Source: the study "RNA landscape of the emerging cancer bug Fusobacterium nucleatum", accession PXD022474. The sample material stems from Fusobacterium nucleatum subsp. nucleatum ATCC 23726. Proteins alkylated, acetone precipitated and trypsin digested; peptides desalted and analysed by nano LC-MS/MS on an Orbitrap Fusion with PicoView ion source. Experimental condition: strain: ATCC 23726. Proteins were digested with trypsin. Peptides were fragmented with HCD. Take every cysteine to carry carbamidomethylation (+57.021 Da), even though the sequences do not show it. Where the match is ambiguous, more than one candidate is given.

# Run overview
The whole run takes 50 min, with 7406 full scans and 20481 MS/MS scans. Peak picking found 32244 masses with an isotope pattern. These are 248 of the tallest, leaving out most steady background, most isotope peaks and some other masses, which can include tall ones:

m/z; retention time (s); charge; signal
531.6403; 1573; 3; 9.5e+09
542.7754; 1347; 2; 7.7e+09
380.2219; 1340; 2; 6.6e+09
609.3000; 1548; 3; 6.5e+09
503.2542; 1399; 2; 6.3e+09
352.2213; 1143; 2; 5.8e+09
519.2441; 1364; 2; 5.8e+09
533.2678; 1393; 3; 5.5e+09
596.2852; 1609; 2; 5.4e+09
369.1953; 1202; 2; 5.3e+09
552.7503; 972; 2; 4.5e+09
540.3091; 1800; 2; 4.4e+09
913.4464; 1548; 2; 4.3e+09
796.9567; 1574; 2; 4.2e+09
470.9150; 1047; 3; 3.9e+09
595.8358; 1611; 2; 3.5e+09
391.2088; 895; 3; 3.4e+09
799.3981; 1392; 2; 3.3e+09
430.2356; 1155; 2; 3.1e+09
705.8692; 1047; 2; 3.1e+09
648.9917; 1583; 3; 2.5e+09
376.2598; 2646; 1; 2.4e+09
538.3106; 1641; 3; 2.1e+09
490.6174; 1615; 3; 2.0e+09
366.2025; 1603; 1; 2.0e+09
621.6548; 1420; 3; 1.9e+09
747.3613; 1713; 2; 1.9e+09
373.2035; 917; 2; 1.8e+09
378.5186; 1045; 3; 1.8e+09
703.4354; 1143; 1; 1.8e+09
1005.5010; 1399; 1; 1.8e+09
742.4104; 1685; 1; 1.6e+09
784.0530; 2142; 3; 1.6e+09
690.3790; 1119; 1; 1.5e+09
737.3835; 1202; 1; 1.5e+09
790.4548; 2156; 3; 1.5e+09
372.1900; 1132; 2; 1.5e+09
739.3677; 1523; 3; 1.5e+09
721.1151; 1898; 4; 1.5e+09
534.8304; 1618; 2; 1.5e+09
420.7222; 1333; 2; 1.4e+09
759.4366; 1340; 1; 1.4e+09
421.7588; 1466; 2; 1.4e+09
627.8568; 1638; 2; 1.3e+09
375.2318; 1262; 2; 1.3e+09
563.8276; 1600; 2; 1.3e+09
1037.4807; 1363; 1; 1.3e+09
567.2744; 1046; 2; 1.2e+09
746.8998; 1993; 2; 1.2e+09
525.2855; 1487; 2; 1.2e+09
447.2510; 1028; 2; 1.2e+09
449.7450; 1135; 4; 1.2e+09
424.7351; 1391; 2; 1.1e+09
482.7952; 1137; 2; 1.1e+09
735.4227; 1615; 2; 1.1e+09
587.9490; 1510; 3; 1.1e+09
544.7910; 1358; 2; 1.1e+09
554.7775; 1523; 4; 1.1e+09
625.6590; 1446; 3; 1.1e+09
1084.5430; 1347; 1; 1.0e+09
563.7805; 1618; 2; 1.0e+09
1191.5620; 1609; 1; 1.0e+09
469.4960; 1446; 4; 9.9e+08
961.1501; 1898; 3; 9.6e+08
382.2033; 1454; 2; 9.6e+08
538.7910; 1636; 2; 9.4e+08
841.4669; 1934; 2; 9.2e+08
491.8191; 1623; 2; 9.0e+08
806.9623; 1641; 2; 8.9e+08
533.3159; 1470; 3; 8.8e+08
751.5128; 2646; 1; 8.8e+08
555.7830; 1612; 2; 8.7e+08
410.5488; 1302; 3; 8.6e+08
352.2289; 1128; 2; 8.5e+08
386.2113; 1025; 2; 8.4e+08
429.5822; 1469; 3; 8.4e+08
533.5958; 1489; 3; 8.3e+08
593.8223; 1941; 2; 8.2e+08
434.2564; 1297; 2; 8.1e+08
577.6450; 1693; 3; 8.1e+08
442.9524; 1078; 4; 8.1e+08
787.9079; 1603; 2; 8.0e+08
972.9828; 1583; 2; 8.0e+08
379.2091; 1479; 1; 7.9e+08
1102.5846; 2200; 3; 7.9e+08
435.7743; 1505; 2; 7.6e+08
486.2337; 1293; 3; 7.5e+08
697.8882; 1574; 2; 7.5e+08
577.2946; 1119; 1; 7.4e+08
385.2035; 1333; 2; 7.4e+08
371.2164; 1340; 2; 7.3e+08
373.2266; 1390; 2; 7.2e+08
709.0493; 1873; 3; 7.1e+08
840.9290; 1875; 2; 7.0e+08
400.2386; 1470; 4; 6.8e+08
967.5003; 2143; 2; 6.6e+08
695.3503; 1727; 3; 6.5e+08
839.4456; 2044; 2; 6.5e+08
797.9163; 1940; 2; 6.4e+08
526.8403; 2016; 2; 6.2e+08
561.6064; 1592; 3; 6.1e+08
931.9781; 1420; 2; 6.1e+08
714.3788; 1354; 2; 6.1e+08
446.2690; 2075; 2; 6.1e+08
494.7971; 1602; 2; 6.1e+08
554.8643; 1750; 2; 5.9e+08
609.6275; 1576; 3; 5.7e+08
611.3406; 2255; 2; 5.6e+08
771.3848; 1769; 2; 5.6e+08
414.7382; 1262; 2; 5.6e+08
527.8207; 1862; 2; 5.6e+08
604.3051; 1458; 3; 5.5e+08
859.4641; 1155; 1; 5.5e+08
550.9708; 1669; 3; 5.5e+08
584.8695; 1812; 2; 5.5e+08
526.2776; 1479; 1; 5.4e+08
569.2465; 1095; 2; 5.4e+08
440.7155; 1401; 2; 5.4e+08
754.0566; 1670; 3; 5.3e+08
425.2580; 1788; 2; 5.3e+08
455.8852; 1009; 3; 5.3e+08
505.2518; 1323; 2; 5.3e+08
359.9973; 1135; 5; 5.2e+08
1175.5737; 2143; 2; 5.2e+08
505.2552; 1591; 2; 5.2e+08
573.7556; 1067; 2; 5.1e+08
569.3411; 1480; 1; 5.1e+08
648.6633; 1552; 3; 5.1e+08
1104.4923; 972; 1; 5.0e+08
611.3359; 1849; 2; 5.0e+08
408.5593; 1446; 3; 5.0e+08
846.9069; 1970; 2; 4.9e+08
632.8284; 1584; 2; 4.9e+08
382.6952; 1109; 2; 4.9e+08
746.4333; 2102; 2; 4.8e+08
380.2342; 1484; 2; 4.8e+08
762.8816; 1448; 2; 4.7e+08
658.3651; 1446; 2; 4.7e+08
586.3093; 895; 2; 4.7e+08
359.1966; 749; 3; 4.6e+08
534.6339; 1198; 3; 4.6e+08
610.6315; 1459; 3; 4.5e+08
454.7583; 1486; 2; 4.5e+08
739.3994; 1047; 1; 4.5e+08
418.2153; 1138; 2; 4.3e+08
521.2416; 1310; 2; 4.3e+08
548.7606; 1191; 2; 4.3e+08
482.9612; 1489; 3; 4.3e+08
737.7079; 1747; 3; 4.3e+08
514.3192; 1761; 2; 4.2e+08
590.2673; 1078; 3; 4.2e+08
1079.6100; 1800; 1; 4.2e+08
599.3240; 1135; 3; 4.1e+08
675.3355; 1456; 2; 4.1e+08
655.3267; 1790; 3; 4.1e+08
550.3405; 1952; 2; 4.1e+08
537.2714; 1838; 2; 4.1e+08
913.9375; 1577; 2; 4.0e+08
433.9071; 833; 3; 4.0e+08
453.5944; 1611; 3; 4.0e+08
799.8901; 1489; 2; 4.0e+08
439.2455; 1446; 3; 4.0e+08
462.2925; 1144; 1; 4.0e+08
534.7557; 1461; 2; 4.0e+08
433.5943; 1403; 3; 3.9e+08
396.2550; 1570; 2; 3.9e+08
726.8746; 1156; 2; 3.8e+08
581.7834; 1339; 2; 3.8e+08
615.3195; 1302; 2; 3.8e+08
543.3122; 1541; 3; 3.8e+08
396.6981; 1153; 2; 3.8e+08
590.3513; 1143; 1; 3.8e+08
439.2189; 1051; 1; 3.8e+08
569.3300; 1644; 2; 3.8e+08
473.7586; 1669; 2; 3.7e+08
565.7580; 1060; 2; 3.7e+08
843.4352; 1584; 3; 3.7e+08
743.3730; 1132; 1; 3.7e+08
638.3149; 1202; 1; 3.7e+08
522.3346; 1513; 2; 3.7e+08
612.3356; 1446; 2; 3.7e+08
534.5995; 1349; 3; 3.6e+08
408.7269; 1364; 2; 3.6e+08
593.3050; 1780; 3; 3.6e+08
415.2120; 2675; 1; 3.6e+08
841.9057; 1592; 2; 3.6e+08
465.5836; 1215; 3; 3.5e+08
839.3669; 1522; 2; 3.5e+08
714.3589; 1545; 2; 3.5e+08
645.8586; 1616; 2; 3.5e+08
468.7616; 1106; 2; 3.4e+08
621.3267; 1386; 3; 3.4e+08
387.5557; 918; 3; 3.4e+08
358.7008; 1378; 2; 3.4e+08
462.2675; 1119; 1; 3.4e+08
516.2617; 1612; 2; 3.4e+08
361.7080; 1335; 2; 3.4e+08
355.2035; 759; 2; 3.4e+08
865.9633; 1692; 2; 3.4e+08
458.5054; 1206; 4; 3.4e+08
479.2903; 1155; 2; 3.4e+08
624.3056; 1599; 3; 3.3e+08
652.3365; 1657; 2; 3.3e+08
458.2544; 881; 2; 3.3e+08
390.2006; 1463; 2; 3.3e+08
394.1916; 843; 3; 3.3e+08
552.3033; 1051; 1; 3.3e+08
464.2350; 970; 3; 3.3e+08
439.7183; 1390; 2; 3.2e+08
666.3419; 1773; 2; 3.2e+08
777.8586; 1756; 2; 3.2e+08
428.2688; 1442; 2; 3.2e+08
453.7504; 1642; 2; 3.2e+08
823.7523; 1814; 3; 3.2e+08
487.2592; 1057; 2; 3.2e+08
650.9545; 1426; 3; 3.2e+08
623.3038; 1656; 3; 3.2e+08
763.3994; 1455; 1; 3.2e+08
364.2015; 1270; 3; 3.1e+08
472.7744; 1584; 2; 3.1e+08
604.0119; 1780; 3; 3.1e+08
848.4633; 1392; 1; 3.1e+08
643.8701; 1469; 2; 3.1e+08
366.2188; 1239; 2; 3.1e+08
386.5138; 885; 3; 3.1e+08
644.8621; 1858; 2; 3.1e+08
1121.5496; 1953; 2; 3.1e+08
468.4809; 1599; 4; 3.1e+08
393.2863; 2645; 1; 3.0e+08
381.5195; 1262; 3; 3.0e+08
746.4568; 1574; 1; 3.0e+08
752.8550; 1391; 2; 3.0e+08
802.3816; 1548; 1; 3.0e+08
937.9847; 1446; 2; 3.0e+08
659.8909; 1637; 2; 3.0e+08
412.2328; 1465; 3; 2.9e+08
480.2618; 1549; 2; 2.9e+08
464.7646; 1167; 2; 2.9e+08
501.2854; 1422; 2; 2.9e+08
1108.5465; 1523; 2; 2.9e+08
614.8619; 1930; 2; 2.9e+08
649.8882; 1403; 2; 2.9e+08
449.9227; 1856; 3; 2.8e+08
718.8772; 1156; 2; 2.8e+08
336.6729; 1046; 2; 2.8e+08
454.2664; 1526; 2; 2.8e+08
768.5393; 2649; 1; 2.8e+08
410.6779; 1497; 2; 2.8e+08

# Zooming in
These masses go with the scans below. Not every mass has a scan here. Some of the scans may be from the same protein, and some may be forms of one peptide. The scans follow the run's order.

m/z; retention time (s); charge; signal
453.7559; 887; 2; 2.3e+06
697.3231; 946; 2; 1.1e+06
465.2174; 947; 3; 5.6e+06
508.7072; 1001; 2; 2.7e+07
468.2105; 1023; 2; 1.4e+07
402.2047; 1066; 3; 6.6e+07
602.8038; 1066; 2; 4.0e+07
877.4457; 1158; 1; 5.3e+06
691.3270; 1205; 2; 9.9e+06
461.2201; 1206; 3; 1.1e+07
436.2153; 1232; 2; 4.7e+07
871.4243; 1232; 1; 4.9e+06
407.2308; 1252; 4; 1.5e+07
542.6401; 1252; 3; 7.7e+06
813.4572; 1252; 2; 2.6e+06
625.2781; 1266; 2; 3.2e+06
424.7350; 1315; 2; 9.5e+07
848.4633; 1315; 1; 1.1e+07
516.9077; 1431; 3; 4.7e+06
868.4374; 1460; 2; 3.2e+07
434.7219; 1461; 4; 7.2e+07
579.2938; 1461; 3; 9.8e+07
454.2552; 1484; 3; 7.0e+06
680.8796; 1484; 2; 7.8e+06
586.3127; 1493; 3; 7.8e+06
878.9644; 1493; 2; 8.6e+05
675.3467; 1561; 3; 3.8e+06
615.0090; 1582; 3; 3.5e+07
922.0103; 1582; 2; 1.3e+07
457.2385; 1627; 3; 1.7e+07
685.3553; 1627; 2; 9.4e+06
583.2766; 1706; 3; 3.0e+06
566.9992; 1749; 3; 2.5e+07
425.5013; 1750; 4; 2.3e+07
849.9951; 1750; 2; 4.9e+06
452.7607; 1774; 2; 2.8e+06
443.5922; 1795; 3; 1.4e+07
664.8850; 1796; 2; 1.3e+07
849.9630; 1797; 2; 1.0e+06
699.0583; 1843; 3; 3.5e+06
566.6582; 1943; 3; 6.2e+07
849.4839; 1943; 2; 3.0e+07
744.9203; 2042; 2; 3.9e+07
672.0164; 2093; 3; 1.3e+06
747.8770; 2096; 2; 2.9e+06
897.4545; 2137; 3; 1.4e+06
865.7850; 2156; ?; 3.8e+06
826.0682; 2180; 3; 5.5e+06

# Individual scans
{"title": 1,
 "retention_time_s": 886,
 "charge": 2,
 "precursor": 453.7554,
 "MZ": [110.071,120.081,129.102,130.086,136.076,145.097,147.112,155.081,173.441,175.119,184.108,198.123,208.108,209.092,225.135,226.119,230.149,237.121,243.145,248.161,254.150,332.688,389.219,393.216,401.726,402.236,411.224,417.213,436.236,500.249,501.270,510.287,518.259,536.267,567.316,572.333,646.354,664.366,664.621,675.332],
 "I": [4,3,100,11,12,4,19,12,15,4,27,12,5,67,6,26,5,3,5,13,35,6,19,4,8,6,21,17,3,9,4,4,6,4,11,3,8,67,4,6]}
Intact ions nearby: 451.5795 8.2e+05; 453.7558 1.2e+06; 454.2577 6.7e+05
Peak labels: 147.112 = y1, 248.161 = y2, 411.224 = y3, 510.287 = y4, 567.316 = y5, 664.366 = y6, 332.688 = y6++, 243.145 = b2, 129.102 = y1-H2O, 130.086 = y1-NH3, 230.149 = y2-H2O, 393.216 = y3-H2O, 646.354 = y6-H2O, 225.135 = b2-H2O, 226.119 = b2-NH3, 254.150 = int. PGV, 417.213 = int. PGVY, 518.259 = int. PGVYT, 136.076 = immonium Y
Peptide candidates:
1) NKPGVYTK	confident

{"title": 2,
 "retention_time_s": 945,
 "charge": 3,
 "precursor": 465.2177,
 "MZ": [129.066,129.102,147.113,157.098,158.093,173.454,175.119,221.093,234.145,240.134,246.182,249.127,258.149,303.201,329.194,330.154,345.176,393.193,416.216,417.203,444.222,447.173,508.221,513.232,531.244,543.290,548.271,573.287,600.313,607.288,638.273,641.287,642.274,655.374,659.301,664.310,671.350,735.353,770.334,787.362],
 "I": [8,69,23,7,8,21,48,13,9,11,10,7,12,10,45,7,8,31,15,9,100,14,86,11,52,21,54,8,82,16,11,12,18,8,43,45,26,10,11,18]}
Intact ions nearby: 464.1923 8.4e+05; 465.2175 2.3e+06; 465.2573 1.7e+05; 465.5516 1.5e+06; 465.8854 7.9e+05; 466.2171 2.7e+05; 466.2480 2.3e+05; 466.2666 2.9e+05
Peak labels: 175.119 = y1, 393.193 = y3, 508.221 = y4, 607.288 = y5, 664.310 = y6, 735.353 = y7, 258.149 = b2, 345.176 = b3, 416.216 = b4, 531.244 = b5, 659.301 = b6, 330.154 = b6++, 787.362 = b8, 158.093 = y1-NH3, 329.194 = y3-CH4SO, 444.222 = y4-CH4SO, 543.290 = y5-CH4SO, 600.313 = y6-CH4SO, 671.350 = y7-CH4SO, 240.134 = b2-H2O, 513.232 = b5-H2O, 641.287 = b6-H2O, 642.274 = b6-NH3, 770.334 = b8-NH3, 129.066 = int. AG, 129.102 = int. GV-CO, 157.098 = int. GV
Peptide candidates:
1) KESADQAGVDAM[Oxidation]R	confident

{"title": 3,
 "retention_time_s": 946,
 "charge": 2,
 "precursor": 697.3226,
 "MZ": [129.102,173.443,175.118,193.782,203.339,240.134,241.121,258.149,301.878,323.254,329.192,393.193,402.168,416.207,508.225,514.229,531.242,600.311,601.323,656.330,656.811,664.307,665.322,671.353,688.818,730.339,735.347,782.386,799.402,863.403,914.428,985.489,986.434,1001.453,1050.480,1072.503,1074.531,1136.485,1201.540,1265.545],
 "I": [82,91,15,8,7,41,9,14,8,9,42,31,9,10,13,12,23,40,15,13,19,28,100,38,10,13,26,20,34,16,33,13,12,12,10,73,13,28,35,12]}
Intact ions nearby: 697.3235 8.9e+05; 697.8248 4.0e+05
The same neutral mass as scan 2, at another charge and at about the same time. Recurring here: that scan's b2, b4, b5, y1, y3, y4, y6 and y7.
Peak labels: 175.118 = y1, 393.193 = y3, 508.225 = y4, 664.307 = y6, 735.347 = y7, 863.403 = y8, 1136.485 = y11, 1265.545 = y12, 258.149 = b2, 416.207 = b4, 531.242 = b5, 730.339 = b7, 1001.453 = b10, 1072.503 = b11, 329.192 = y3-CH4SO, 600.311 = y6-CH4SO, 671.353 = y7-CH4SO, 799.402 = y8-CH4SO, 1201.540 = y12-CH4SO, 240.134 = b2-H2O, 241.121 = b2-NH3, 665.322 = prec-CH4SO++, 688.818 = prec-NH3++
Peptide candidates:
1) KESADQAGVDAM[Oxidation]R	confident

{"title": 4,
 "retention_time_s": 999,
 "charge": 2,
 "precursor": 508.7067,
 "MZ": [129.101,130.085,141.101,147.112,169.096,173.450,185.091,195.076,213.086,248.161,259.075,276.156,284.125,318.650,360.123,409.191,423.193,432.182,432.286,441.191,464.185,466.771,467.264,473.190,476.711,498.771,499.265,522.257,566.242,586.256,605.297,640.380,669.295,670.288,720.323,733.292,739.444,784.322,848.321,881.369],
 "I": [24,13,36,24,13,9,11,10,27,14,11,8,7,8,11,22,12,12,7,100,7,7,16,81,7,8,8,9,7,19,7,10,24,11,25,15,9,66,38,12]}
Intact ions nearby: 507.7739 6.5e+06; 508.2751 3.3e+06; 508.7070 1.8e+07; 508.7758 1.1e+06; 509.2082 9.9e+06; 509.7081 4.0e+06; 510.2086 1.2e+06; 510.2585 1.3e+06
Peak labels: 147.112 = y1, 276.156 = y2, 423.193 = y3, 586.256 = y4, 733.292 = y5, 848.321 = y6, 473.190 = y7++, 169.096 = b2, 284.125 = b3, 129.101 = y1-H2O, 130.085 = y1-NH3, 522.257 = y4-CH4SO, 669.295 = y5-CH4SO, 784.322 = y6-CH4SO, 881.369 = y7-CH4SO, 441.191 = y7-CH4SO++, 464.185 = y7-H2O++, 141.101 = a2, 476.711 = prec-CH4SO++, 360.123 = int. PDM[Oxidation]
Peptide candidates:
1) APDM[Oxidation]YM[Oxidation]EK	confident

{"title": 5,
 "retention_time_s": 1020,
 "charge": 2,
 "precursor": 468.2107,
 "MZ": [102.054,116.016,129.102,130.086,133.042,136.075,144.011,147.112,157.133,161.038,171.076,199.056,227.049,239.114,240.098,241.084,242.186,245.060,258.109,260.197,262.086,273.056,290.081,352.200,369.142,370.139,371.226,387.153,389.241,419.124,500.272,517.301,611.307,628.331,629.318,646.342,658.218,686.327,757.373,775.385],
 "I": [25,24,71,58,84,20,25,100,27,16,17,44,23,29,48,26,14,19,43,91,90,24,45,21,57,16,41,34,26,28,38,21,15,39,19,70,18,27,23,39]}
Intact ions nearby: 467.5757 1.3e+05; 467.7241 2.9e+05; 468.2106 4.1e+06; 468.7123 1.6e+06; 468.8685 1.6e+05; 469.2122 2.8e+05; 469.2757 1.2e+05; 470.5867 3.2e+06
Peak labels: 147.112 = y1, 260.197 = y2, 389.241 = y3, 517.301 = y4, 646.342 = y5, 775.385 = y6, 290.081 = b2, 419.124 = b3, 129.102 = y1-H2O, 130.086 = y1-NH3, 242.186 = y2-H2O, 371.226 = y3-H2O, 500.272 = y4-NH3, 628.331 = y5-H2O, 629.318 = y5-NH3, 757.373 = y6-H2O, 658.218 = b5-H2O, 133.042 = a1, 262.086 = a2, 240.098 = int. EQ-H2O, 258.109 = int. EQ, 369.142 = int. EEQ-H2O, 387.153 = int. EEQ, 102.054 = immonium E
Peptide candidates:
1) CEEQELK	confident

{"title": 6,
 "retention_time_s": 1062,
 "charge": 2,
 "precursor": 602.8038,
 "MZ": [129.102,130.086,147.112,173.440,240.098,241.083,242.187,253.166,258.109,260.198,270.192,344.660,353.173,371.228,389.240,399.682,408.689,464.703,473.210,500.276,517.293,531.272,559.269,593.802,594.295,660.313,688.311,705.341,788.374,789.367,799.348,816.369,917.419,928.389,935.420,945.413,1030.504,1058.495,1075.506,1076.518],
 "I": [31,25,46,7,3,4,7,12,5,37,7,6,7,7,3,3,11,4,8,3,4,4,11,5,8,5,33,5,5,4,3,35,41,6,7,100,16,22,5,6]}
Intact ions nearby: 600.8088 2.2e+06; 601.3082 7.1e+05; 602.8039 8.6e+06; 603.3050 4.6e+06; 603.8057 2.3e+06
Compared with scan 5, the neutral mass is about 269.19 Da heavier. The peaks in common include that scan's y1, y2 and y3. Shifted by that mass: that scan's b2 to 559.269 (b4 here), b3 to 688.311 (b5 here).
Peak labels: 147.112 = y1, 260.198 = y2, 389.240 = y3, 935.420 = y7, 270.192 = b2, 559.269 = b4, 688.311 = b5, 344.660 = b5++, 816.369 = b6, 408.689 = b6++, 945.413 = b7, 473.210 = b7++, 1058.495 = b8, 129.102 = y1-H2O, 130.086 = y1-NH3, 242.187 = y2-H2O, 371.228 = y3-H2O, 500.276 = y4-NH3, 253.166 = b2-NH3, 799.348 = b6-NH3, 399.682 = b6-H2O++, 928.389 = b7-NH3, 531.272 = a4, 660.313 = a5, 788.374 = a6, 917.419 = a7, 1030.504 = a8, 593.802 = prec-H2O++, 594.295 = prec-NH3++, 240.098 = int. EQ-H2O, 258.109 = int. EQ
Peptide candidates:
1) LRCEEQELK	confident

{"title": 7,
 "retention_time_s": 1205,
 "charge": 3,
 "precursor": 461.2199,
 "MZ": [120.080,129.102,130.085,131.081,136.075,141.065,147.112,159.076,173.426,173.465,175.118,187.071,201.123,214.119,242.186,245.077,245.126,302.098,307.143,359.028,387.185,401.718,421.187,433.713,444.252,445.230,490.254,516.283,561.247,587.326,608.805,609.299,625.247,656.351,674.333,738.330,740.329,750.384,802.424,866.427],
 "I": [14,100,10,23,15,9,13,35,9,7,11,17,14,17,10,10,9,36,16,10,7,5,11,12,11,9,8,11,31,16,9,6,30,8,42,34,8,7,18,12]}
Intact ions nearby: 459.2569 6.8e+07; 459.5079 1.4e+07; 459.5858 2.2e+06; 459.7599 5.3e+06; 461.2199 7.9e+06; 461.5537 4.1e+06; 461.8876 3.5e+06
Peak labels: 147.112 = y1, 307.143 = y2, 421.187 = y3, 625.247 = y5, 738.330 = y6, 866.427 = y7, 433.713 = y7++, 490.254 = y8++, 159.076 = b2, 129.102 = y1-H2O, 130.085 = y1-NH3, 561.247 = y5-CH4SO, 674.333 = y6-CH4SO, 802.424 = y7-CH4SO, 401.718 = y7-CH4SO++, 141.065 = b2-H2O, 131.081 = a2, 302.098 = int. GED
Peptide candidates:
1) TGEDLKLGM[Oxidation]NCK	confident

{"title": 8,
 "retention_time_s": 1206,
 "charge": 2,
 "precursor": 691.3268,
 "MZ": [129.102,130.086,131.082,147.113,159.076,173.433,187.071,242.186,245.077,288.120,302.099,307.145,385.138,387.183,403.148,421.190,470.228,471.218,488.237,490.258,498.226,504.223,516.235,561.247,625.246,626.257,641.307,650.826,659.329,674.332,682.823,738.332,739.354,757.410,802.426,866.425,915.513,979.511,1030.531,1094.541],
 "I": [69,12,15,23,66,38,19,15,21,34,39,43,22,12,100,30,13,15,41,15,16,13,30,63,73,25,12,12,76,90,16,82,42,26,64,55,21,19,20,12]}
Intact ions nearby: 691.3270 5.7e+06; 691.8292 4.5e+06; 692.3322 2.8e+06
Same neutral mass as scan 7, at another charge and at about the same time. Recurring here: scan 7's b2, y1, y2, y3, y5, y6, y7 and y8++.
Peak labels: 147.113 = y1, 307.145 = y2, 421.190 = y3, 625.246 = y5, 738.332 = y6, 866.425 = y7, 979.511 = y8, 490.258 = y8++, 1094.541 = y9, 159.076 = b2, 288.120 = b3, 403.148 = b4, 516.235 = b5, 757.410 = b7, 129.102 = y1-H2O, 130.086 = y1-NH3, 504.223 = y4-CH4SO, 561.247 = y5-CH4SO, 674.332 = y6-CH4SO, 802.426 = y7-CH4SO, 915.513 = y8-CH4SO, 385.138 = b4-H2O, 498.226 = b5-H2O, 131.082 = a2, 488.237 = a5, 659.329 = prec-CH4SO++, 682.823 = prec-NH3++, 187.071 = int. GE, 242.186 = int. LK, 245.077 = int. ED, 302.099 = int. GED
Peptide candidates:
1) TGEDLKLGM[Oxidation]NCK	confident

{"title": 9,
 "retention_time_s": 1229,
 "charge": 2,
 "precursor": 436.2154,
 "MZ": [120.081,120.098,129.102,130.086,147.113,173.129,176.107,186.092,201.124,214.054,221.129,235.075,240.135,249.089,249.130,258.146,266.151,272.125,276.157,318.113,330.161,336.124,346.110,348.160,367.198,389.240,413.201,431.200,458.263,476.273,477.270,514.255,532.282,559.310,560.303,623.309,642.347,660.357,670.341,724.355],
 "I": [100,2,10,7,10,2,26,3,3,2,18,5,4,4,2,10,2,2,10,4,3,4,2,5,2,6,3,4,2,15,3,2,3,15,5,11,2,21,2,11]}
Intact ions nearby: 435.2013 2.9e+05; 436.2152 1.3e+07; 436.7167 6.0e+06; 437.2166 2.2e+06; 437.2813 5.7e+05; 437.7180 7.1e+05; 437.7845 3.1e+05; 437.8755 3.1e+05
Peak labels: 147.113 = y1, 276.157 = y2, 389.240 = y3, 476.273 = y4, 623.309 = y5, 724.355 = y6, 129.102 = y1-H2O, 130.086 = y1-NH3, 258.146 = y2-H2O, 458.263 = y4-H2O, 559.310 = y5-CH4SO, 660.357 = y6-CH4SO, 532.282 = b5-CH4SO, 221.129 = a2, 173.129 = int. SL-CO, 201.124 = int. SL, 235.075 = int. M[Oxidation]S, 249.089 = int. TM[Oxidation], 318.113 = int. TM[Oxidation]S-H2O, 336.124 = int. TM[Oxidation]S, 348.160 = int. M[Oxidation]SL, 120.081 = immonium F
Peptide candidates:
1) FTM[Oxidation]SLEK	confident

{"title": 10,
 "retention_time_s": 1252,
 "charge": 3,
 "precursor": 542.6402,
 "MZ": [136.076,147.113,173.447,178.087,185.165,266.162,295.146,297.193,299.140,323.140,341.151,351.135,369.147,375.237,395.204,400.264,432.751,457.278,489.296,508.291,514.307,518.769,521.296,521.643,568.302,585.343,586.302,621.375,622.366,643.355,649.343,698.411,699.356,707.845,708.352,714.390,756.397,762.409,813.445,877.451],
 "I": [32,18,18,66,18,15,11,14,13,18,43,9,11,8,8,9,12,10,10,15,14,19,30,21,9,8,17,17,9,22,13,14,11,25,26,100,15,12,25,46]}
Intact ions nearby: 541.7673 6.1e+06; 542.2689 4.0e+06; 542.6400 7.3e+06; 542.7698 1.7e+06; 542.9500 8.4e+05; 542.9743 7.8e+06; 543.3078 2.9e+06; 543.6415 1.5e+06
Peak labels: 147.113 = y1, 649.343 = y6, 762.409 = y7, 877.451 = y8, 266.162 = b2, 395.204 = b3, 508.291 = b4, 621.375 = b5, 375.237 = b6++, 432.751 = b7++, 489.296 = b8++, 457.278 = y5-CH4SO, 813.445 = y8-CH4SO
Peptide candidates:
1) HKELIKDLQAM[Oxidation]GVK	confident

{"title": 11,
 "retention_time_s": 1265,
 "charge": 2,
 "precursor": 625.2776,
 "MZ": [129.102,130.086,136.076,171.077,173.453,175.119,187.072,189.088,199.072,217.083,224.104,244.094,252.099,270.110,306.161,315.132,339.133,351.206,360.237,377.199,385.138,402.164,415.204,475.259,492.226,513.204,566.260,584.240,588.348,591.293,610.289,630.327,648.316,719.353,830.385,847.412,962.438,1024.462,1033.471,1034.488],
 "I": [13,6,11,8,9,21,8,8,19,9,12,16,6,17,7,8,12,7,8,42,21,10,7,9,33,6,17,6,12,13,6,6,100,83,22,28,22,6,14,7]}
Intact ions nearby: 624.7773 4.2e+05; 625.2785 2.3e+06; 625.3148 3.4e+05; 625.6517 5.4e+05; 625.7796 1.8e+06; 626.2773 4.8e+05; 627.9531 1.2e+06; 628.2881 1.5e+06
Peak labels: 175.119 = y1, 306.161 = y2, 377.199 = y3, 492.226 = y4, 591.293 = y5, 648.316 = y6, 719.353 = y7, 847.412 = y8, 962.438 = y9, 1033.471 = y10, 217.083 = b2, 830.385 = y8-NH3, 415.204 = y8-H2O++, 199.072 = b2-H2O, 270.110 = b3-H2O, 385.138 = b4-H2O, 584.240 = b6-H2O, 189.088 = a2, 187.072 = int. AD, 244.094 = int. DQ, 315.132 = int. ADQ, 402.164 = int. SADQ
Peptide candidates:
1) ESADQAGVDAMR	confident

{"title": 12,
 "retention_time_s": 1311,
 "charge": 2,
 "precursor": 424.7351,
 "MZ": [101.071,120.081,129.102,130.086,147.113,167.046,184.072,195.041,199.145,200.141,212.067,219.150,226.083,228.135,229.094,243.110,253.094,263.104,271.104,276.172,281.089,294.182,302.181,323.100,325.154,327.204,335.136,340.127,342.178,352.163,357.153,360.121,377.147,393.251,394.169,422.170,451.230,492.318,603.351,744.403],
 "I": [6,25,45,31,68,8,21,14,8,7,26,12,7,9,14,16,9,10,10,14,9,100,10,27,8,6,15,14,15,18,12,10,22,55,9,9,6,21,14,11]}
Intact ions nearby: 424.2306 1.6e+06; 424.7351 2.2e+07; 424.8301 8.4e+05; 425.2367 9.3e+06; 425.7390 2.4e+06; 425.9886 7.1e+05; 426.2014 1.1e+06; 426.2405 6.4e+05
Peak labels: 147.113 = y1, 294.182 = y2, 393.251 = y3, 492.318 = y4, 229.094 = b2, 357.153 = b3, 129.102 = y1-H2O, 130.086 = y1-NH3, 276.172 = y2-H2O, 603.351 = y5-NH3, 302.181 = y5-NH3++, 212.067 = b2-NH3, 340.127 = b3-NH3, 199.145 = int. VV, 200.141 = int. QV-CO, 228.135 = int. QV, 243.110 = int. NQ, 327.204 = int. QVV, 342.178 = int. NQV, 101.071 = immonium Q, 120.081 = immonium F
Peptide candidates:
1) NNQVVFK	confident

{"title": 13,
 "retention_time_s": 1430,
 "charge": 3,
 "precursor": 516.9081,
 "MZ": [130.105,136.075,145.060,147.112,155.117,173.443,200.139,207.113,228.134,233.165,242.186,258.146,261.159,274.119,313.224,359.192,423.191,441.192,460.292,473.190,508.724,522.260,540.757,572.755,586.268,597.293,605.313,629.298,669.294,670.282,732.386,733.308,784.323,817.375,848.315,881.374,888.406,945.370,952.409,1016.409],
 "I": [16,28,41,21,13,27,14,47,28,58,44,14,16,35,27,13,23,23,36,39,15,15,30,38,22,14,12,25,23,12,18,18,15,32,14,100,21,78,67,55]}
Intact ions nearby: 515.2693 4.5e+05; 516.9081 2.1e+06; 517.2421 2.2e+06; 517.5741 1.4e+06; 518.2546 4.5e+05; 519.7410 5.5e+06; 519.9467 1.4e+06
Relative to scan 4, this peptide measures about 532.30 Da heavier. Shared peaks include scan 4's y1, y3, y6 and y7++.
Peak labels: 147.112 = y1, 423.191 = y3, 848.315 = y6, 945.370 = y7, 473.190 = y7++, 1016.409 = y8, 572.755 = y9++, 629.298 = y10++, 145.060 = b2, 258.146 = y2-H2O, 359.192 = y3-CH4SO, 522.260 = y4-CH4SO, 669.294 = y5-CH4SO, 784.323 = y6-CH4SO, 881.374 = y7-CH4SO, 441.192 = y7-CH4SO++, 952.409 = y8-CH4SO, 540.757 = y9-CH4SO++, 597.293 = y10-CH4SO++, 274.119 = b3-H2O, 313.224 = int. LKA, 460.292 = int. FLKA, 136.075 = immonium Y
Peptide candidates:
1) GSFLKAPDM[Oxidation]YM[Oxidation]EK	confident

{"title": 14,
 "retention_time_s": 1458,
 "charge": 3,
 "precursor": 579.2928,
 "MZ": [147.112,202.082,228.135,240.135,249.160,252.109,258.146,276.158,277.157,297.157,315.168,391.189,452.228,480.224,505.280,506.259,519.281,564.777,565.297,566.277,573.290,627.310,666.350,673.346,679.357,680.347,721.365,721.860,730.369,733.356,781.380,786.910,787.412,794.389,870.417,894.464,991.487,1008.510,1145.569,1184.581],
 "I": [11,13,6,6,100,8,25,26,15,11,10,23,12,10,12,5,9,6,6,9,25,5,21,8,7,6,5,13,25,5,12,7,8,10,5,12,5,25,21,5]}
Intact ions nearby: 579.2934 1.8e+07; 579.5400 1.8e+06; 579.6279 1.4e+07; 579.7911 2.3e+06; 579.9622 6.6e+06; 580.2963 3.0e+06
Peak labels: 147.112 = y1, 276.158 = y2, 391.189 = y3, 519.281 = y4, 666.350 = y5, 781.380 = y6, 894.464 = y7, 1008.510 = y8, 1145.569 = y9, 573.290 = y9++, 730.369 = y12++, 786.910 = y13++, 277.157 = b2, 673.346 = b11++, 258.146 = y2-H2O, 991.487 = y8-NH3, 564.777 = y9-NH3++, 721.365 = y12-H2O++, 721.860 = b12-H2O++, 249.160 = a2, 202.082 = int. NS, 228.135 = int. IN, 252.109 = int. HN, 297.157 = int. INS-H2O, 315.168 = int. INS, 452.228 = int. NSIH, 480.224 = int. HNLD, 787.412 = y13++ 13C
Peptide candidates:
1) YINSIHNLDFKDEK	confident

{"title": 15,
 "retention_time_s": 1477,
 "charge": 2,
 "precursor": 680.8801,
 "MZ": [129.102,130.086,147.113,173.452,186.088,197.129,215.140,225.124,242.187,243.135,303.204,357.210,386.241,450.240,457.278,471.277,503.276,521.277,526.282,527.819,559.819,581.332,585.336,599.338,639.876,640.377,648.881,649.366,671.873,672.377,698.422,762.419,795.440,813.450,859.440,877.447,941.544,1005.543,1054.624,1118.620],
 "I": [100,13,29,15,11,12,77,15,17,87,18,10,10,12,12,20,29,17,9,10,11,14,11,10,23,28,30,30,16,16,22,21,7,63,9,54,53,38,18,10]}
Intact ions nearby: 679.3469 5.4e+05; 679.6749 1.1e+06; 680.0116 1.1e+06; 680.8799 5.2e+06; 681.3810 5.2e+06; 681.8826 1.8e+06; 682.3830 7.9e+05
Compared with scan 10, this peptide measures about 265.15 Da lighter. Shared peaks include that scan's y1, y7 and y8. Shifted by that mass: scan 10's b4 to 243.135 (b2 here).
Peak labels: 147.113 = y1, 303.204 = y3, 450.240 = y4, 521.277 = y5, 762.419 = y7, 877.447 = y8, 1005.543 = y9, 503.276 = y9++, 1118.620 = y10, 559.819 = y10++, 243.135 = b2, 599.338 = b5, 129.102 = y1-H2O, 130.086 = y1-NH3, 386.241 = y4-CH4SO, 457.278 = y5-CH4SO, 585.336 = y6-CH4SO, 698.422 = y7-CH4SO, 813.450 = y8-CH4SO, 859.440 = y8-H2O, 941.544 = y9-CH4SO, 471.277 = y9-CH4SO++, 1054.624 = y10-CH4SO, 527.819 = y10-CH4SO++, 225.124 = b2-H2O, 581.332 = b5-H2O, 215.140 = a2, 648.881 = prec-CH4SO++, 671.873 = prec-H2O++, 242.187 = int. IK, 672.377 = prec-H2O++ 13C
Peptide candidates:
1) ELIKDLQAM[Oxidation]GVK	confident

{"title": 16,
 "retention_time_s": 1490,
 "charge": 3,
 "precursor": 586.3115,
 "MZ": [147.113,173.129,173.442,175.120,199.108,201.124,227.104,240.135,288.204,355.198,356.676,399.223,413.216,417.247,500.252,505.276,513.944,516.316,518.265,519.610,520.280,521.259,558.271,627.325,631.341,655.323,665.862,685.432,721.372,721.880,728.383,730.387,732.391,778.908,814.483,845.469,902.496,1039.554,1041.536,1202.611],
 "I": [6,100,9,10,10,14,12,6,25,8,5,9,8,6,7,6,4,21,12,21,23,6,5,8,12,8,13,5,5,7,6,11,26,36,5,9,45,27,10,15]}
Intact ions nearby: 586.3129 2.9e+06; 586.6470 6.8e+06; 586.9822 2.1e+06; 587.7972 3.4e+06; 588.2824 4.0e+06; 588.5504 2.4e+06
Peak labels: 175.120 = y1, 288.204 = y2, 417.247 = y3, 516.316 = y4, 631.341 = y5, 732.391 = y6, 845.469 = y7, 902.496 = y8, 1039.554 = y9, 520.280 = y9++, 1202.611 = y10, 665.862 = y11++, 730.387 = y12++, 778.908 = y13++, 519.610 = y13+++, 201.124 = b2, 721.372 = y12-H2O++, 173.129 = a2, 199.108 = int. PE-CO, 227.104 = int. PE, 355.198 = int. PEK, 518.265 = int. PEKY, 558.271 = int. EKYH, 655.323 = int. PEKYH, 721.880 = y12-H2O++ 13C
Peptide candidates:
1) SLPEKYHGLTDVEIR	confident

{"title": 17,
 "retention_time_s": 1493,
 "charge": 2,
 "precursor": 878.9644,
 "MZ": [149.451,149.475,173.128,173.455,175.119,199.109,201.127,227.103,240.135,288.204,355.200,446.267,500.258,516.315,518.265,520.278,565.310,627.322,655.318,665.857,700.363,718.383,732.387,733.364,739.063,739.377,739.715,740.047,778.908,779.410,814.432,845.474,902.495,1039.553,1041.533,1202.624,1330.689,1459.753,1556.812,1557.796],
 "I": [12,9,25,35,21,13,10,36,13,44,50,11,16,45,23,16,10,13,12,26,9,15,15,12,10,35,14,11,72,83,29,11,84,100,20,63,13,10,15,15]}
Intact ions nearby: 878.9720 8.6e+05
Same neutral mass as scan 16, at another charge and at about the same time. Recurring here: that scan's y6, y7, y8, y9, y9++, y10, y11++ and y13++.
Peak labels: 175.119 = y1, 288.204 = y2, 516.315 = y4, 732.387 = y6, 845.474 = y7, 902.495 = y8, 1039.553 = y9, 520.278 = y9++, 1202.624 = y10, 665.857 = y11++, 1459.753 = y12, 1556.812 = y13, 778.908 = y13++, 201.127 = b2, 718.383 = b6, 700.363 = b6-H2O, 173.128 = a2, 199.109 = int. PE-CO, 227.103 = int. PE, 355.200 = int. PEK, 518.265 = int. PEKY, 655.318 = int. PEKYH, 779.410 = y13++ 13C
Peptide candidates:
1) SLPEKYHGLTDVEIR	confident

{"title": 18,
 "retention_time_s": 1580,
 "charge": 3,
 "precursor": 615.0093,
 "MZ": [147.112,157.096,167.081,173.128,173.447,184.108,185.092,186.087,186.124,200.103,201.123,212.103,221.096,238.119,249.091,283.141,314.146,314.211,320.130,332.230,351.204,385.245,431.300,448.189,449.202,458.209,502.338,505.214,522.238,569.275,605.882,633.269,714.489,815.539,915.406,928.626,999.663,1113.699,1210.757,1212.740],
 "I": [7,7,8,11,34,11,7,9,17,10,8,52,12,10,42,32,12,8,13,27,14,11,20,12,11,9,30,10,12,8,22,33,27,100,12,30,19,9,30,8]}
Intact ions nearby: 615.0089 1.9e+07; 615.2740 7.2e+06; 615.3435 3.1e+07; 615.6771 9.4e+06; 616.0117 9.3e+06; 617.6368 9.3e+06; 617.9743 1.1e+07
Peak labels: 147.112 = y1, 332.230 = y3, 431.300 = y4, 502.338 = y5, 714.489 = y7, 815.539 = y8, 928.626 = y9, 999.663 = y10, 1113.699 = y11, 1210.757 = y12, 605.882 = y12++, 249.091 = b2, 320.130 = b3, 448.189 = b4, 505.214 = b5, 633.269 = b6, 915.406 = b9, 185.092 = b2-CH4SO, 569.275 = b6-CH4SO, 221.096 = a2, 157.096 = int. VG, 173.128 = int. TV-CO, 184.108 = int. PN-CO, 186.087 = int. QG, 186.124 = int. GK, 200.103 = int. AQ, 201.123 = int. TV, 212.103 = int. PN, 283.141 = int. GQP, 314.146 = int. QGQ, 314.211 = int. ITV, 385.245 = int. AITV
Peptide candidates:
1) M[Oxidation]TAQGQPNAITVLAVGKK	confident

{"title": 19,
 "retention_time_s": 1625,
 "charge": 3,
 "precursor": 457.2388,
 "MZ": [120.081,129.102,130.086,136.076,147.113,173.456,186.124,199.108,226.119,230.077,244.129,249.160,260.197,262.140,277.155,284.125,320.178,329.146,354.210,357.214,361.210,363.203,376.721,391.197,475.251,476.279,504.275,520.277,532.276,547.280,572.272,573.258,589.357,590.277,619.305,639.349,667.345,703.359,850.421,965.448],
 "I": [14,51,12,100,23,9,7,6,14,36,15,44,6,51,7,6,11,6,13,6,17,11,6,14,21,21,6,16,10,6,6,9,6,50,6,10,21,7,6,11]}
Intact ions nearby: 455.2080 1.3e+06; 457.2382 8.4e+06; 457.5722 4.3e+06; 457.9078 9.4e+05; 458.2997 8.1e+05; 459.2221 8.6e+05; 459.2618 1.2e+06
Peak labels: 147.113 = y1, 262.140 = y2, 361.210 = y3, 475.251 = y4, 590.277 = y5, 703.359 = y6, 547.280 = y9++, 277.155 = b2, 520.277 = b4, 667.345 = b5, 129.102 = y1-H2O, 130.086 = y1-NH3, 244.129 = y2-H2O, 572.272 = y5-H2O, 249.160 = a2, 639.349 = a5, 230.077 = int. DN, 329.146 = int. DNV, 357.214 = int. IKD, 391.197 = int. KDF, 120.081 = immonium F, 136.076 = immonium Y
Peptide candidates:
1) YIKDFIDNVDK	confident

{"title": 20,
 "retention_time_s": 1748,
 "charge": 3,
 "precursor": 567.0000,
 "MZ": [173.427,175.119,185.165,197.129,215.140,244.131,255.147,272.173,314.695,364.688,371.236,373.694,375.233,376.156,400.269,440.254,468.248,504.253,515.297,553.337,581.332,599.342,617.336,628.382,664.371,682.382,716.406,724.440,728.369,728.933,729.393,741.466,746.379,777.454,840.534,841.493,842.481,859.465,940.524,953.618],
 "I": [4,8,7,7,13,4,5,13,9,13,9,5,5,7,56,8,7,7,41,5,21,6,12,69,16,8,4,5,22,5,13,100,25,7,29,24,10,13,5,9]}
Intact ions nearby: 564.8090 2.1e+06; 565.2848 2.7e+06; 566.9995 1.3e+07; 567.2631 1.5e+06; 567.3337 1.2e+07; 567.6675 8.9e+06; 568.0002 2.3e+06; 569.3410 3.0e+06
Peak labels: 175.119 = y1, 272.173 = y2, 400.269 = y3, 515.297 = y4, 628.382 = y5, 314.695 = y5++, 741.466 = y6, 371.236 = y6++, 840.534 = y7, 953.618 = y8, 728.933 = y12++, 599.342 = b5, 746.379 = b6, 373.694 = b6++, 859.465 = b7, 255.147 = y2-NH3, 724.440 = y6-NH3, 468.248 = b4-H2O, 581.332 = b5-H2O, 682.382 = b6-CH4SO, 728.369 = b6-H2O, 364.688 = b6-H2O++, 940.524 = b8-H2O, 215.140 = a2, 244.131 = int. KD, 376.156 = int. DLM[Oxidation], 504.253 = int. KDLM[Oxidation]
Peptide candidates:
1) ELKDLM[Oxidation]IVILDKPR	confident

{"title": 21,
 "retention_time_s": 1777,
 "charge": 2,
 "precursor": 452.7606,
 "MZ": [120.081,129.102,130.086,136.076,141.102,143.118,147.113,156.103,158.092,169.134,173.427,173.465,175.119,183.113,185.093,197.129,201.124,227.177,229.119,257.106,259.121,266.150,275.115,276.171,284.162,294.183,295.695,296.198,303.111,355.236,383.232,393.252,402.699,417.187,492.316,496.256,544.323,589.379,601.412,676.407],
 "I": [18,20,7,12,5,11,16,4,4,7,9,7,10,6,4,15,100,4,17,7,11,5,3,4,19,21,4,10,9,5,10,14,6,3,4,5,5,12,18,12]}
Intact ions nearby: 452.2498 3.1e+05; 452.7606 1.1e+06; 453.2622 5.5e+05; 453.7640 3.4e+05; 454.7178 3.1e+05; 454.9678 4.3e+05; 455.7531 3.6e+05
Peak labels: 147.113 = y1, 294.183 = y2, 393.252 = y3, 492.316 = y4, 589.379 = y5, 676.407 = y6, 229.119 = b2, 129.102 = y1-H2O, 130.086 = y1-NH3, 276.171 = y2-H2O, 201.124 = a2, 169.134 = int. PV-CO, 185.093 = int. SP, 197.129 = int. PV, 266.150 = int. SPV-H2O, 284.162 = int. SPV, 296.198 = int. PVV, 383.232 = int. SPVV, 120.081 = immonium F
Peptide candidates:
1) DLSPVVFK	confident

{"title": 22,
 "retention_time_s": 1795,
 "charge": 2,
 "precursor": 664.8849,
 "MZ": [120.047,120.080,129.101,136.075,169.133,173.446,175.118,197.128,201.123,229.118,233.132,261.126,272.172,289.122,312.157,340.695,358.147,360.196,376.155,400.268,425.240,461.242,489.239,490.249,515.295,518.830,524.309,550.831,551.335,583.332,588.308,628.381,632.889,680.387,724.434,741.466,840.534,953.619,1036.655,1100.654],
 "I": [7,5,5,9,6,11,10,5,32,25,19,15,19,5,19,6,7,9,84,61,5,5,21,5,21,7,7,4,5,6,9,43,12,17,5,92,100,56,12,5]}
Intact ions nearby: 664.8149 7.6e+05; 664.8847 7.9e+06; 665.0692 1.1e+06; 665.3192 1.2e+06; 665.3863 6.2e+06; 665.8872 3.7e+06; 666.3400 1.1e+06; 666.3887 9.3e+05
Compared with scan 20, this peptide measures about 370.22 Da lighter. Recurring here: scan 20's y1, y2, y3, y4, y5, y6, y7 and y8. Moved by the same mass: scan 20's b5 to 229.118 (b2 here), b6 to 376.155 (b3 here), b7 to 489.239 (b4 here).
Peak labels: 175.118 = y1, 272.172 = y2, 400.268 = y3, 515.295 = y4, 628.381 = y5, 741.466 = y6, 840.534 = y7, 953.619 = y8, 1100.654 = y9, 550.831 = y9++, 229.118 = b2, 376.155 = b3, 489.239 = b4, 588.308 = b5, 724.434 = y6-NH3, 1036.655 = y9-CH4SO, 518.830 = y9-CH4SO++, 312.157 = b3-CH4SO, 358.147 = b3-H2O, 425.240 = b4-CH4SO, 524.309 = b5-CH4SO, 201.123 = a2, 461.242 = a4, 632.889 = prec-CH4SO++, 233.132 = int. LM[Oxidation]-CO, 261.126 = int. LM[Oxidation], 360.196 = int. M[Oxidation]IV, 551.335 = y9++ 13C
Peptide candidates:
1) DLM[Oxidation]IVILDKPR	confident

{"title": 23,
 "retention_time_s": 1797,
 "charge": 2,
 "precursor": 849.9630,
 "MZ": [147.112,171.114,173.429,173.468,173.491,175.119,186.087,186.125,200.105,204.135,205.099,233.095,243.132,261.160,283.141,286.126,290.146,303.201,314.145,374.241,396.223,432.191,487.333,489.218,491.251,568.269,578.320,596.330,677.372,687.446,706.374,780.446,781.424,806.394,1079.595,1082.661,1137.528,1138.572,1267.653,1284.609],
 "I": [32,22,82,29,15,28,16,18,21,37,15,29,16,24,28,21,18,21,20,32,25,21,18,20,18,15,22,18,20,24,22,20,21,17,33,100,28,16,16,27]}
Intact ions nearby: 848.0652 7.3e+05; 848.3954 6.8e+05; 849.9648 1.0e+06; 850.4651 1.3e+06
Peak labels: 147.112 = y1, 204.135 = y2, 303.201 = y3, 374.241 = y4, 487.333 = y5, 687.446 = y7, 1082.661 = y11, 233.095 = b2, 432.191 = b4, 489.218 = b5, 186.125 = y2-H2O, 286.126 = b3-H2O, 205.099 = a2, 283.141 = int. GQP, 314.145 = int. QGQ, 396.223 = int. PNAI
Peptide candidates:
1) MTAQGQPNAITVLAVGK	confident

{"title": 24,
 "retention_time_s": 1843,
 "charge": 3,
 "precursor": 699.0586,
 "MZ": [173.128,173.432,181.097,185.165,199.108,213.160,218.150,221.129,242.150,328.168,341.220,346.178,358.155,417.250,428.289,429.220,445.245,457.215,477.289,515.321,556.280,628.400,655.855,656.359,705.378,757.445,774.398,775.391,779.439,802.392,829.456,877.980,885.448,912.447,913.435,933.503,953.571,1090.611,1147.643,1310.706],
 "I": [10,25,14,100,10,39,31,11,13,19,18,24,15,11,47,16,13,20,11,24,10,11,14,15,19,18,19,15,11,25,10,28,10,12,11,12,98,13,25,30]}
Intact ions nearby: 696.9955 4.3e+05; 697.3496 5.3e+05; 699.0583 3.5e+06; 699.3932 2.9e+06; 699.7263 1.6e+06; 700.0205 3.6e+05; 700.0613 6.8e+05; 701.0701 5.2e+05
Peak labels: 218.150 = y2, 428.289 = y4, 515.321 = y5, 628.400 = y6, 757.445 = y7, 953.571 = y9, 477.289 = y9++, 1090.611 = y10, 1147.643 = y11, 1310.706 = y12, 655.855 = y12++, 829.456 = y15++, 877.980 = y16++, 213.160 = b2, 341.220 = b3, 933.503 = y17-NH3++, 185.165 = a2, 181.097 = int. PT-H2O, 199.108 = int. PT, 242.150 = int. IQ, 328.168 = int. PTF-H2O, 346.178 = int. PTF, 445.245 = int. PTFV, 656.359 = y12++ 13C
Peptide candidates:
1) VIQPTFVYGHPVEISPLAK	confident

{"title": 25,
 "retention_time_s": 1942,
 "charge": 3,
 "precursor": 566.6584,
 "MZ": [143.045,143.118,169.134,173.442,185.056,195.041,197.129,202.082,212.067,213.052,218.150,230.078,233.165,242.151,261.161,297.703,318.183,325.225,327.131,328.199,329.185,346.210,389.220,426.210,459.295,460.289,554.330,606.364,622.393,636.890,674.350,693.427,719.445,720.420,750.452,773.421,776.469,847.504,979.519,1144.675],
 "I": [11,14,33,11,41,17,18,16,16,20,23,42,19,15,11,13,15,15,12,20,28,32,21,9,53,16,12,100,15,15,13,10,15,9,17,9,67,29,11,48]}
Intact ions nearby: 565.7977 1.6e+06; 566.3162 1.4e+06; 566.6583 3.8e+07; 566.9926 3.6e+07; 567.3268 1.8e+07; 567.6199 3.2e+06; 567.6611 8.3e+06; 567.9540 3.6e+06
Peak labels: 218.150 = y2, 346.210 = y3, 459.295 = y4, 606.364 = y5, 719.445 = y6, 776.469 = y7, 847.504 = y8, 1144.675 = y11, 636.890 = y12++, 230.078 = b2, 327.131 = b3, 979.519 = b10, 328.199 = y3-H2O, 329.185 = y3-NH3, 212.067 = b2-H2O, 213.052 = b2-NH3, 202.082 = a2, 169.134 = int. PV-CO, 197.129 = int. PV, 233.165 = int. LF-CO, 242.151 = int. IQ, 261.161 = int. LF, 318.183 = int. GLF, 325.225 = int. PVK, 389.220 = int. FIQ, 622.393 = int. PVKPSL
Peptide candidates:
1) DNPVKPSLAGLFIQAK	confident

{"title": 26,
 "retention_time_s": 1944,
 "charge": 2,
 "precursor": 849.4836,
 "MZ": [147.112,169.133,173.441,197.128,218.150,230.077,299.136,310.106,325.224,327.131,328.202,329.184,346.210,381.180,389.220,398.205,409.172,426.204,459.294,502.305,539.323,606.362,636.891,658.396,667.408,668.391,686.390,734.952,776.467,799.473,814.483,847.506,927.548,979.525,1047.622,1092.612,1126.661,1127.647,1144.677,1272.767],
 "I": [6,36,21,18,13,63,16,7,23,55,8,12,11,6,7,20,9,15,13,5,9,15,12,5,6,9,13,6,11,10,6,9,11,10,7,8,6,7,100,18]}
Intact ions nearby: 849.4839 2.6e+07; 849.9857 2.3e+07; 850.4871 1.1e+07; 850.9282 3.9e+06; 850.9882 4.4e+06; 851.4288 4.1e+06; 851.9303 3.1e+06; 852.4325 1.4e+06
Same neutral mass as scan 25, in a different charge state and at about the same time. The peaks in common include scan 25's y2, y3, y4, y5, y7, y8, y11 and y12++.
Peak labels: 147.112 = y1, 218.150 = y2, 346.210 = y3, 459.294 = y4, 606.362 = y5, 776.467 = y7, 847.506 = y8, 1047.622 = y10, 1144.677 = y11, 1272.767 = y12, 636.891 = y12++, 734.952 = y14++, 230.077 = b2, 327.131 = b3, 426.204 = b4, 979.525 = b10, 1092.612 = b11, 329.184 = y3-NH3, 1126.661 = y11-H2O, 1127.647 = y11-NH3, 310.106 = b3-NH3, 409.172 = b4-NH3, 299.136 = a3, 398.205 = a4, 169.133 = int. PV-CO, 197.128 = int. PV, 325.224 = int. PVK, 389.220 = int. FIQ, 502.305 = int. LFIQ, 539.323 = int. PSLAGL
Peptide candidates:
1) DNPVKPSLAGLFIQAK	confident

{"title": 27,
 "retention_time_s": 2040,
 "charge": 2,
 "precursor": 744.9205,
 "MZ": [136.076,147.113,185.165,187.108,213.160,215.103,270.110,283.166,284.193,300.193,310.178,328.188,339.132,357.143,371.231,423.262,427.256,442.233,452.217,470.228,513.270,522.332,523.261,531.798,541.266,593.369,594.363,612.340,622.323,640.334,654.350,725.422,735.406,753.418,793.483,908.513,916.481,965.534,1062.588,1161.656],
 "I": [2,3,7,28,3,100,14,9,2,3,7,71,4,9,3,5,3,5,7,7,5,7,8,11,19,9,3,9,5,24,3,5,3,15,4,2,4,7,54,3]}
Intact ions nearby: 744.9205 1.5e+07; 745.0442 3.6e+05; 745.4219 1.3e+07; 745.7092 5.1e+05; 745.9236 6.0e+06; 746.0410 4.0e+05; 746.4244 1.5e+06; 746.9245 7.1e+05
Peak labels: 147.113 = y1, 310.178 = y2, 423.262 = y3, 522.332 = y4, 593.369 = y5, 793.483 = y7, 908.513 = y8, 965.534 = y9, 1062.588 = y10, 531.798 = y10++, 1161.656 = y11, 215.103 = b2, 328.188 = b3, 427.256 = b4, 187.108 = a2, 300.193 = a3, 185.165 = int. VL-CO, 213.160 = int. VL, 270.110 = int. PGD, 357.143 = int. PGDS, 371.231 = int. SIAV, 470.228 = int. PGDSI, 541.266 = int. PGDSIA, 136.076 = immonium Y
Peptide candidates:
1) DVLVPGDSIAVIYK	tentative
2) DVLVPGDSIAVLYK	tentative
The sequence fits with Ile and with Leu.

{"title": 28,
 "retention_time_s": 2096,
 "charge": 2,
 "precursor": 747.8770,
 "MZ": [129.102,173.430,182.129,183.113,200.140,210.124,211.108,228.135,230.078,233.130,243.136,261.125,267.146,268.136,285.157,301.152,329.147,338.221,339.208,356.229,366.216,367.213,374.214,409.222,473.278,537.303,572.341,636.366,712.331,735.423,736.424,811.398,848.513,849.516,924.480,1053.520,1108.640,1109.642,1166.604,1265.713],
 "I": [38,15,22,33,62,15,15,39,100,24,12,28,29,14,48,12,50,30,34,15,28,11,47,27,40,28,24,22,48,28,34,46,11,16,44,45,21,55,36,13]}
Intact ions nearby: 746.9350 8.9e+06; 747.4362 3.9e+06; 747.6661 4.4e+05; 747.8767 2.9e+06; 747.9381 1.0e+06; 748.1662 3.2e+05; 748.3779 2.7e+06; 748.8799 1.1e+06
Peak labels: 409.222 = y3, 712.331 = y6, 811.398 = y7, 924.480 = y8, 1053.520 = y9, 1166.604 = y10, 230.078 = b2, 329.147 = b3, 301.152 = a3
Peptide candidates:
1) DNVLELVSTDSFR	confident

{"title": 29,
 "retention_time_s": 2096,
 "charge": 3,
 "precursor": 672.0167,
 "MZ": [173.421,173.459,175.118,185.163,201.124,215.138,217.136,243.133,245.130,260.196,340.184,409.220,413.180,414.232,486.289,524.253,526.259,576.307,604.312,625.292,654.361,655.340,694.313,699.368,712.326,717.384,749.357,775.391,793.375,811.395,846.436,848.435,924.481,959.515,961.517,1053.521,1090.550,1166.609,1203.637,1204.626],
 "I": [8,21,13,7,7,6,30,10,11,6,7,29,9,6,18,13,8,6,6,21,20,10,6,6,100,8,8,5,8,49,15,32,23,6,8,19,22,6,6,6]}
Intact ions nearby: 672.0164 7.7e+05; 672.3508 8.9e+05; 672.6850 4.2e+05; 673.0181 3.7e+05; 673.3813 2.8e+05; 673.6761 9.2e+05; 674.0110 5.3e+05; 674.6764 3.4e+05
Compared with scan 28, this peptide measures about 519.29 Da heavier. Recurring here: scan 28's y3, y6, y7, y8, y9 and y10. Shifted by that mass: scan 28's b2 to 749.357 (b6 here), b3 to 848.435 (b7 here).
Peak labels: 175.118 = y1, 409.220 = y3, 524.253 = y4, 625.292 = y5, 712.326 = y6, 811.395 = y7, 924.481 = y8, 1053.521 = y9, 1166.609 = y10, 245.130 = b2, 749.357 = b6, 848.435 = b7, 961.517 = b8, 1090.550 = b9, 1203.637 = b10, 694.313 = y6-H2O, 793.375 = y7-H2O, 217.136 = a2, 215.138 = int. LE-CO, 243.133 = int. LE
Peptide candidates:
1) MIFKDNVLELVSTDSFR	confident

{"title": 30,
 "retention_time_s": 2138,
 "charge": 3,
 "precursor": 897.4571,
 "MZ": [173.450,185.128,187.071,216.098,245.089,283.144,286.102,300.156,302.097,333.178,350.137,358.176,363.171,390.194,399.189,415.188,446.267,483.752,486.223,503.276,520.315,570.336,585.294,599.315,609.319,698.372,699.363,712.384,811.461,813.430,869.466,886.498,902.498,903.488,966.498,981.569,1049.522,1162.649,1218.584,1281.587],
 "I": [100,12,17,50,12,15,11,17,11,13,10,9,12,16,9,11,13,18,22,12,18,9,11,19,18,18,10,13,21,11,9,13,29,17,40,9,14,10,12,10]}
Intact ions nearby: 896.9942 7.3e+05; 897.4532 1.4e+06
Peak labels: 333.178 = y3, 446.267 = y4, 609.319 = y5, 966.498 = y8, 483.752 = y8++, 1281.587 = y11, 185.128 = b2, 599.315 = b6, 712.384 = b7, 811.461 = b8, 981.569 = b10, 902.498 = y8-CH4SO, 300.156 = int. AID, 302.097 = int. DGE
Peptide candidates:
1) LAIDGEIVIGEGEIDEAPM[Oxidation]LYIGEK	fairly confident

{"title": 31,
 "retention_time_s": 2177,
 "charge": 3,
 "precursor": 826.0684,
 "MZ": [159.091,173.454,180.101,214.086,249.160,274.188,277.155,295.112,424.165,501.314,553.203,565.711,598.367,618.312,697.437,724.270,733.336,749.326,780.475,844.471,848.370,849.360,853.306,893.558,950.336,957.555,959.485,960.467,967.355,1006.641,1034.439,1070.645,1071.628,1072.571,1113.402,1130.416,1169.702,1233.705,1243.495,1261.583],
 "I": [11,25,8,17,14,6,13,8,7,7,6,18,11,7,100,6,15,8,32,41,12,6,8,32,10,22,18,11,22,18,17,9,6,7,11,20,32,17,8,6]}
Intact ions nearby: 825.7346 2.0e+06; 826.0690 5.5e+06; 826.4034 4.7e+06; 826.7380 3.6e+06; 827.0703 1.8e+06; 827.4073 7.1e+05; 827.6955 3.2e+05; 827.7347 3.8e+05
Peak labels: 274.188 = y2, 501.314 = y4, 697.437 = y6, 844.471 = y7, 957.555 = y8, 1070.645 = y9, 1233.705 = y10, 295.112 = b2, 553.203 = b4, 724.270 = b6, 853.306 = b7, 967.355 = b8, 1130.416 = b9, 1243.495 = b10, 780.475 = y7-CH4SO, 893.558 = y8-CH4SO, 1006.641 = y9-CH4SO, 1169.702 = y10-CH4SO, 950.336 = b8-NH3, 1113.402 = b9-NH3, 249.160 = int. YI-CO, 277.155 = int. YI
Peptide candidates:
1) FM[Oxidation]EEGNENYIYLIM[Oxidation]PVNIRV	confident

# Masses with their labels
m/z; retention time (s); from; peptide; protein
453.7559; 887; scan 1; NKPGVYTK; Trypsin (P00761) of Sus scrofa, a contaminant
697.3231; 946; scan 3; KESADQAGVDAM[Oxidation]R; glpX
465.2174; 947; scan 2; KESADQAGVDAM[Oxidation]R; glpX
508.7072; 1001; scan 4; APDM[Oxidation]YM[Oxidation]EK; glpX
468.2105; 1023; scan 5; CEEQELK; glpX
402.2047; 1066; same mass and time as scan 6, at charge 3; LRCEEQELK; glpX
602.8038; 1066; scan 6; LRCEEQELK; glpX
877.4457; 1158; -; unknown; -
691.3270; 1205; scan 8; TGEDLKLGM[Oxidation]NCK; dnaN
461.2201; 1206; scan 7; TGEDLKLGM[Oxidation]NCK; dnaN
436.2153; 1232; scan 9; FTM[Oxidation]SLEK; dnaN
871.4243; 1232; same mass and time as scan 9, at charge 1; FTM[Oxidation]SLEK; dnaN
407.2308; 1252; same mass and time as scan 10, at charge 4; HKELIKDLQAM[Oxidation]GVK; glpX
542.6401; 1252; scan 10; HKELIKDLQAM[Oxidation]GVK; glpX
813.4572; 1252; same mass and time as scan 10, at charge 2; HKELIKDLQAM[Oxidation]GVK; glpX
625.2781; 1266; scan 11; ESADQAGVDAMR; glpX
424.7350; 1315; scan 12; NNQVVFK; dnaN
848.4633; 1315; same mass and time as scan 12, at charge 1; NNQVVFK; dnaN
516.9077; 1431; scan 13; GSFLKAPDM[Oxidation]YM[Oxidation]EK; glpX
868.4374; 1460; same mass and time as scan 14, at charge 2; YINSIHNLDFKDEK; glpX
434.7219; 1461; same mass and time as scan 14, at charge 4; YINSIHNLDFKDEK; glpX
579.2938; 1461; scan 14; YINSIHNLDFKDEK; glpX
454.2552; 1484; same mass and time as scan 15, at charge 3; ELIKDLQAM[Oxidation]GVK; glpX
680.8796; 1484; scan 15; ELIKDLQAM[Oxidation]GVK; glpX
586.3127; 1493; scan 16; SLPEKYHGLTDVEIR; lysS
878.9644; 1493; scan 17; SLPEKYHGLTDVEIR; lysS
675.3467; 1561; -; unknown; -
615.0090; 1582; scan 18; M[Oxidation]TAQGQPNAITVLAVGKK; glpX
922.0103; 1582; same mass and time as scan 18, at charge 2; M[Oxidation]TAQGQPNAITVLAVGKK; glpX
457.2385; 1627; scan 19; YIKDFIDNVDK; dnaN
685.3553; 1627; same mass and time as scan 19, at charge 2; YIKDFIDNVDK; dnaN
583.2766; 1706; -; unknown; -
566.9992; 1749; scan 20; ELKDLM[Oxidation]IVILDKPR; glpX
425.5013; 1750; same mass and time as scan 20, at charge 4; ELKDLM[Oxidation]IVILDKPR; glpX
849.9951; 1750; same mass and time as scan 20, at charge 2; ELKDLM[Oxidation]IVILDKPR; glpX
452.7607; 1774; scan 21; DLSPVVFK; purM
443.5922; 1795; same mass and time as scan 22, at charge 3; DLM[Oxidation]IVILDKPR; glpX
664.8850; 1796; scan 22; DLM[Oxidation]IVILDKPR; glpX
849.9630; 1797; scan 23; MTAQGQPNAITVLAVGK; glpX
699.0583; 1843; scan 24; VIQPTFVYGHPVEISPLAK; lysS
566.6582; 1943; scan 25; DNPVKPSLAGLFIQAK; dnaN
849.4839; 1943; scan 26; DNPVKPSLAGLFIQAK; dnaN
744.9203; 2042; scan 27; DVLVPGDSIAVIYK (I or L uncertain); dnaN
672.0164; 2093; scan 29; MIFKDNVLELVSTDSFR; dnaN
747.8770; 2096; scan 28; DNVLELVSTDSFR; dnaN
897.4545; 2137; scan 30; LAIDGEIVIGEGEIDEAPM[Oxidation]LYIGEK; glpX
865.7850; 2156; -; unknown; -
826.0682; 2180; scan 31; FM[Oxidation]EEGNENYIYLIM[Oxidation]PVNIRV; dnaN

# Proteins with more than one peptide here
- Scans 2, 3, 4, 5, 6, 10, 11, 13, 14, 15, 18, 20, 22, 23 and 30: 14 peptides of Fructose-1,6-bisphosphatase (glpX, D5RCD7). These scans cover residues 29-41, 47-71, 102-132, 163-190, 264-272 and 327-340 of its 346 residues.
- Scans 7, 8, 9, 12, 19, 25, 26, 27, 28, 29 and 31: 9 peptides of DNA polymerase III, beta subunit (dnaN, D5RAM5). These scans cover residues 23-45, 129-135, 155-171, 186-199, 308-330 and 345-364 of its 364 residues.
- Scans 16, 17 and 24: 2 peptides of Lysine--tRNA ligase (lysS, Q8RG52). These scans cover residues 140-154 and 371-389 of its 493 residues.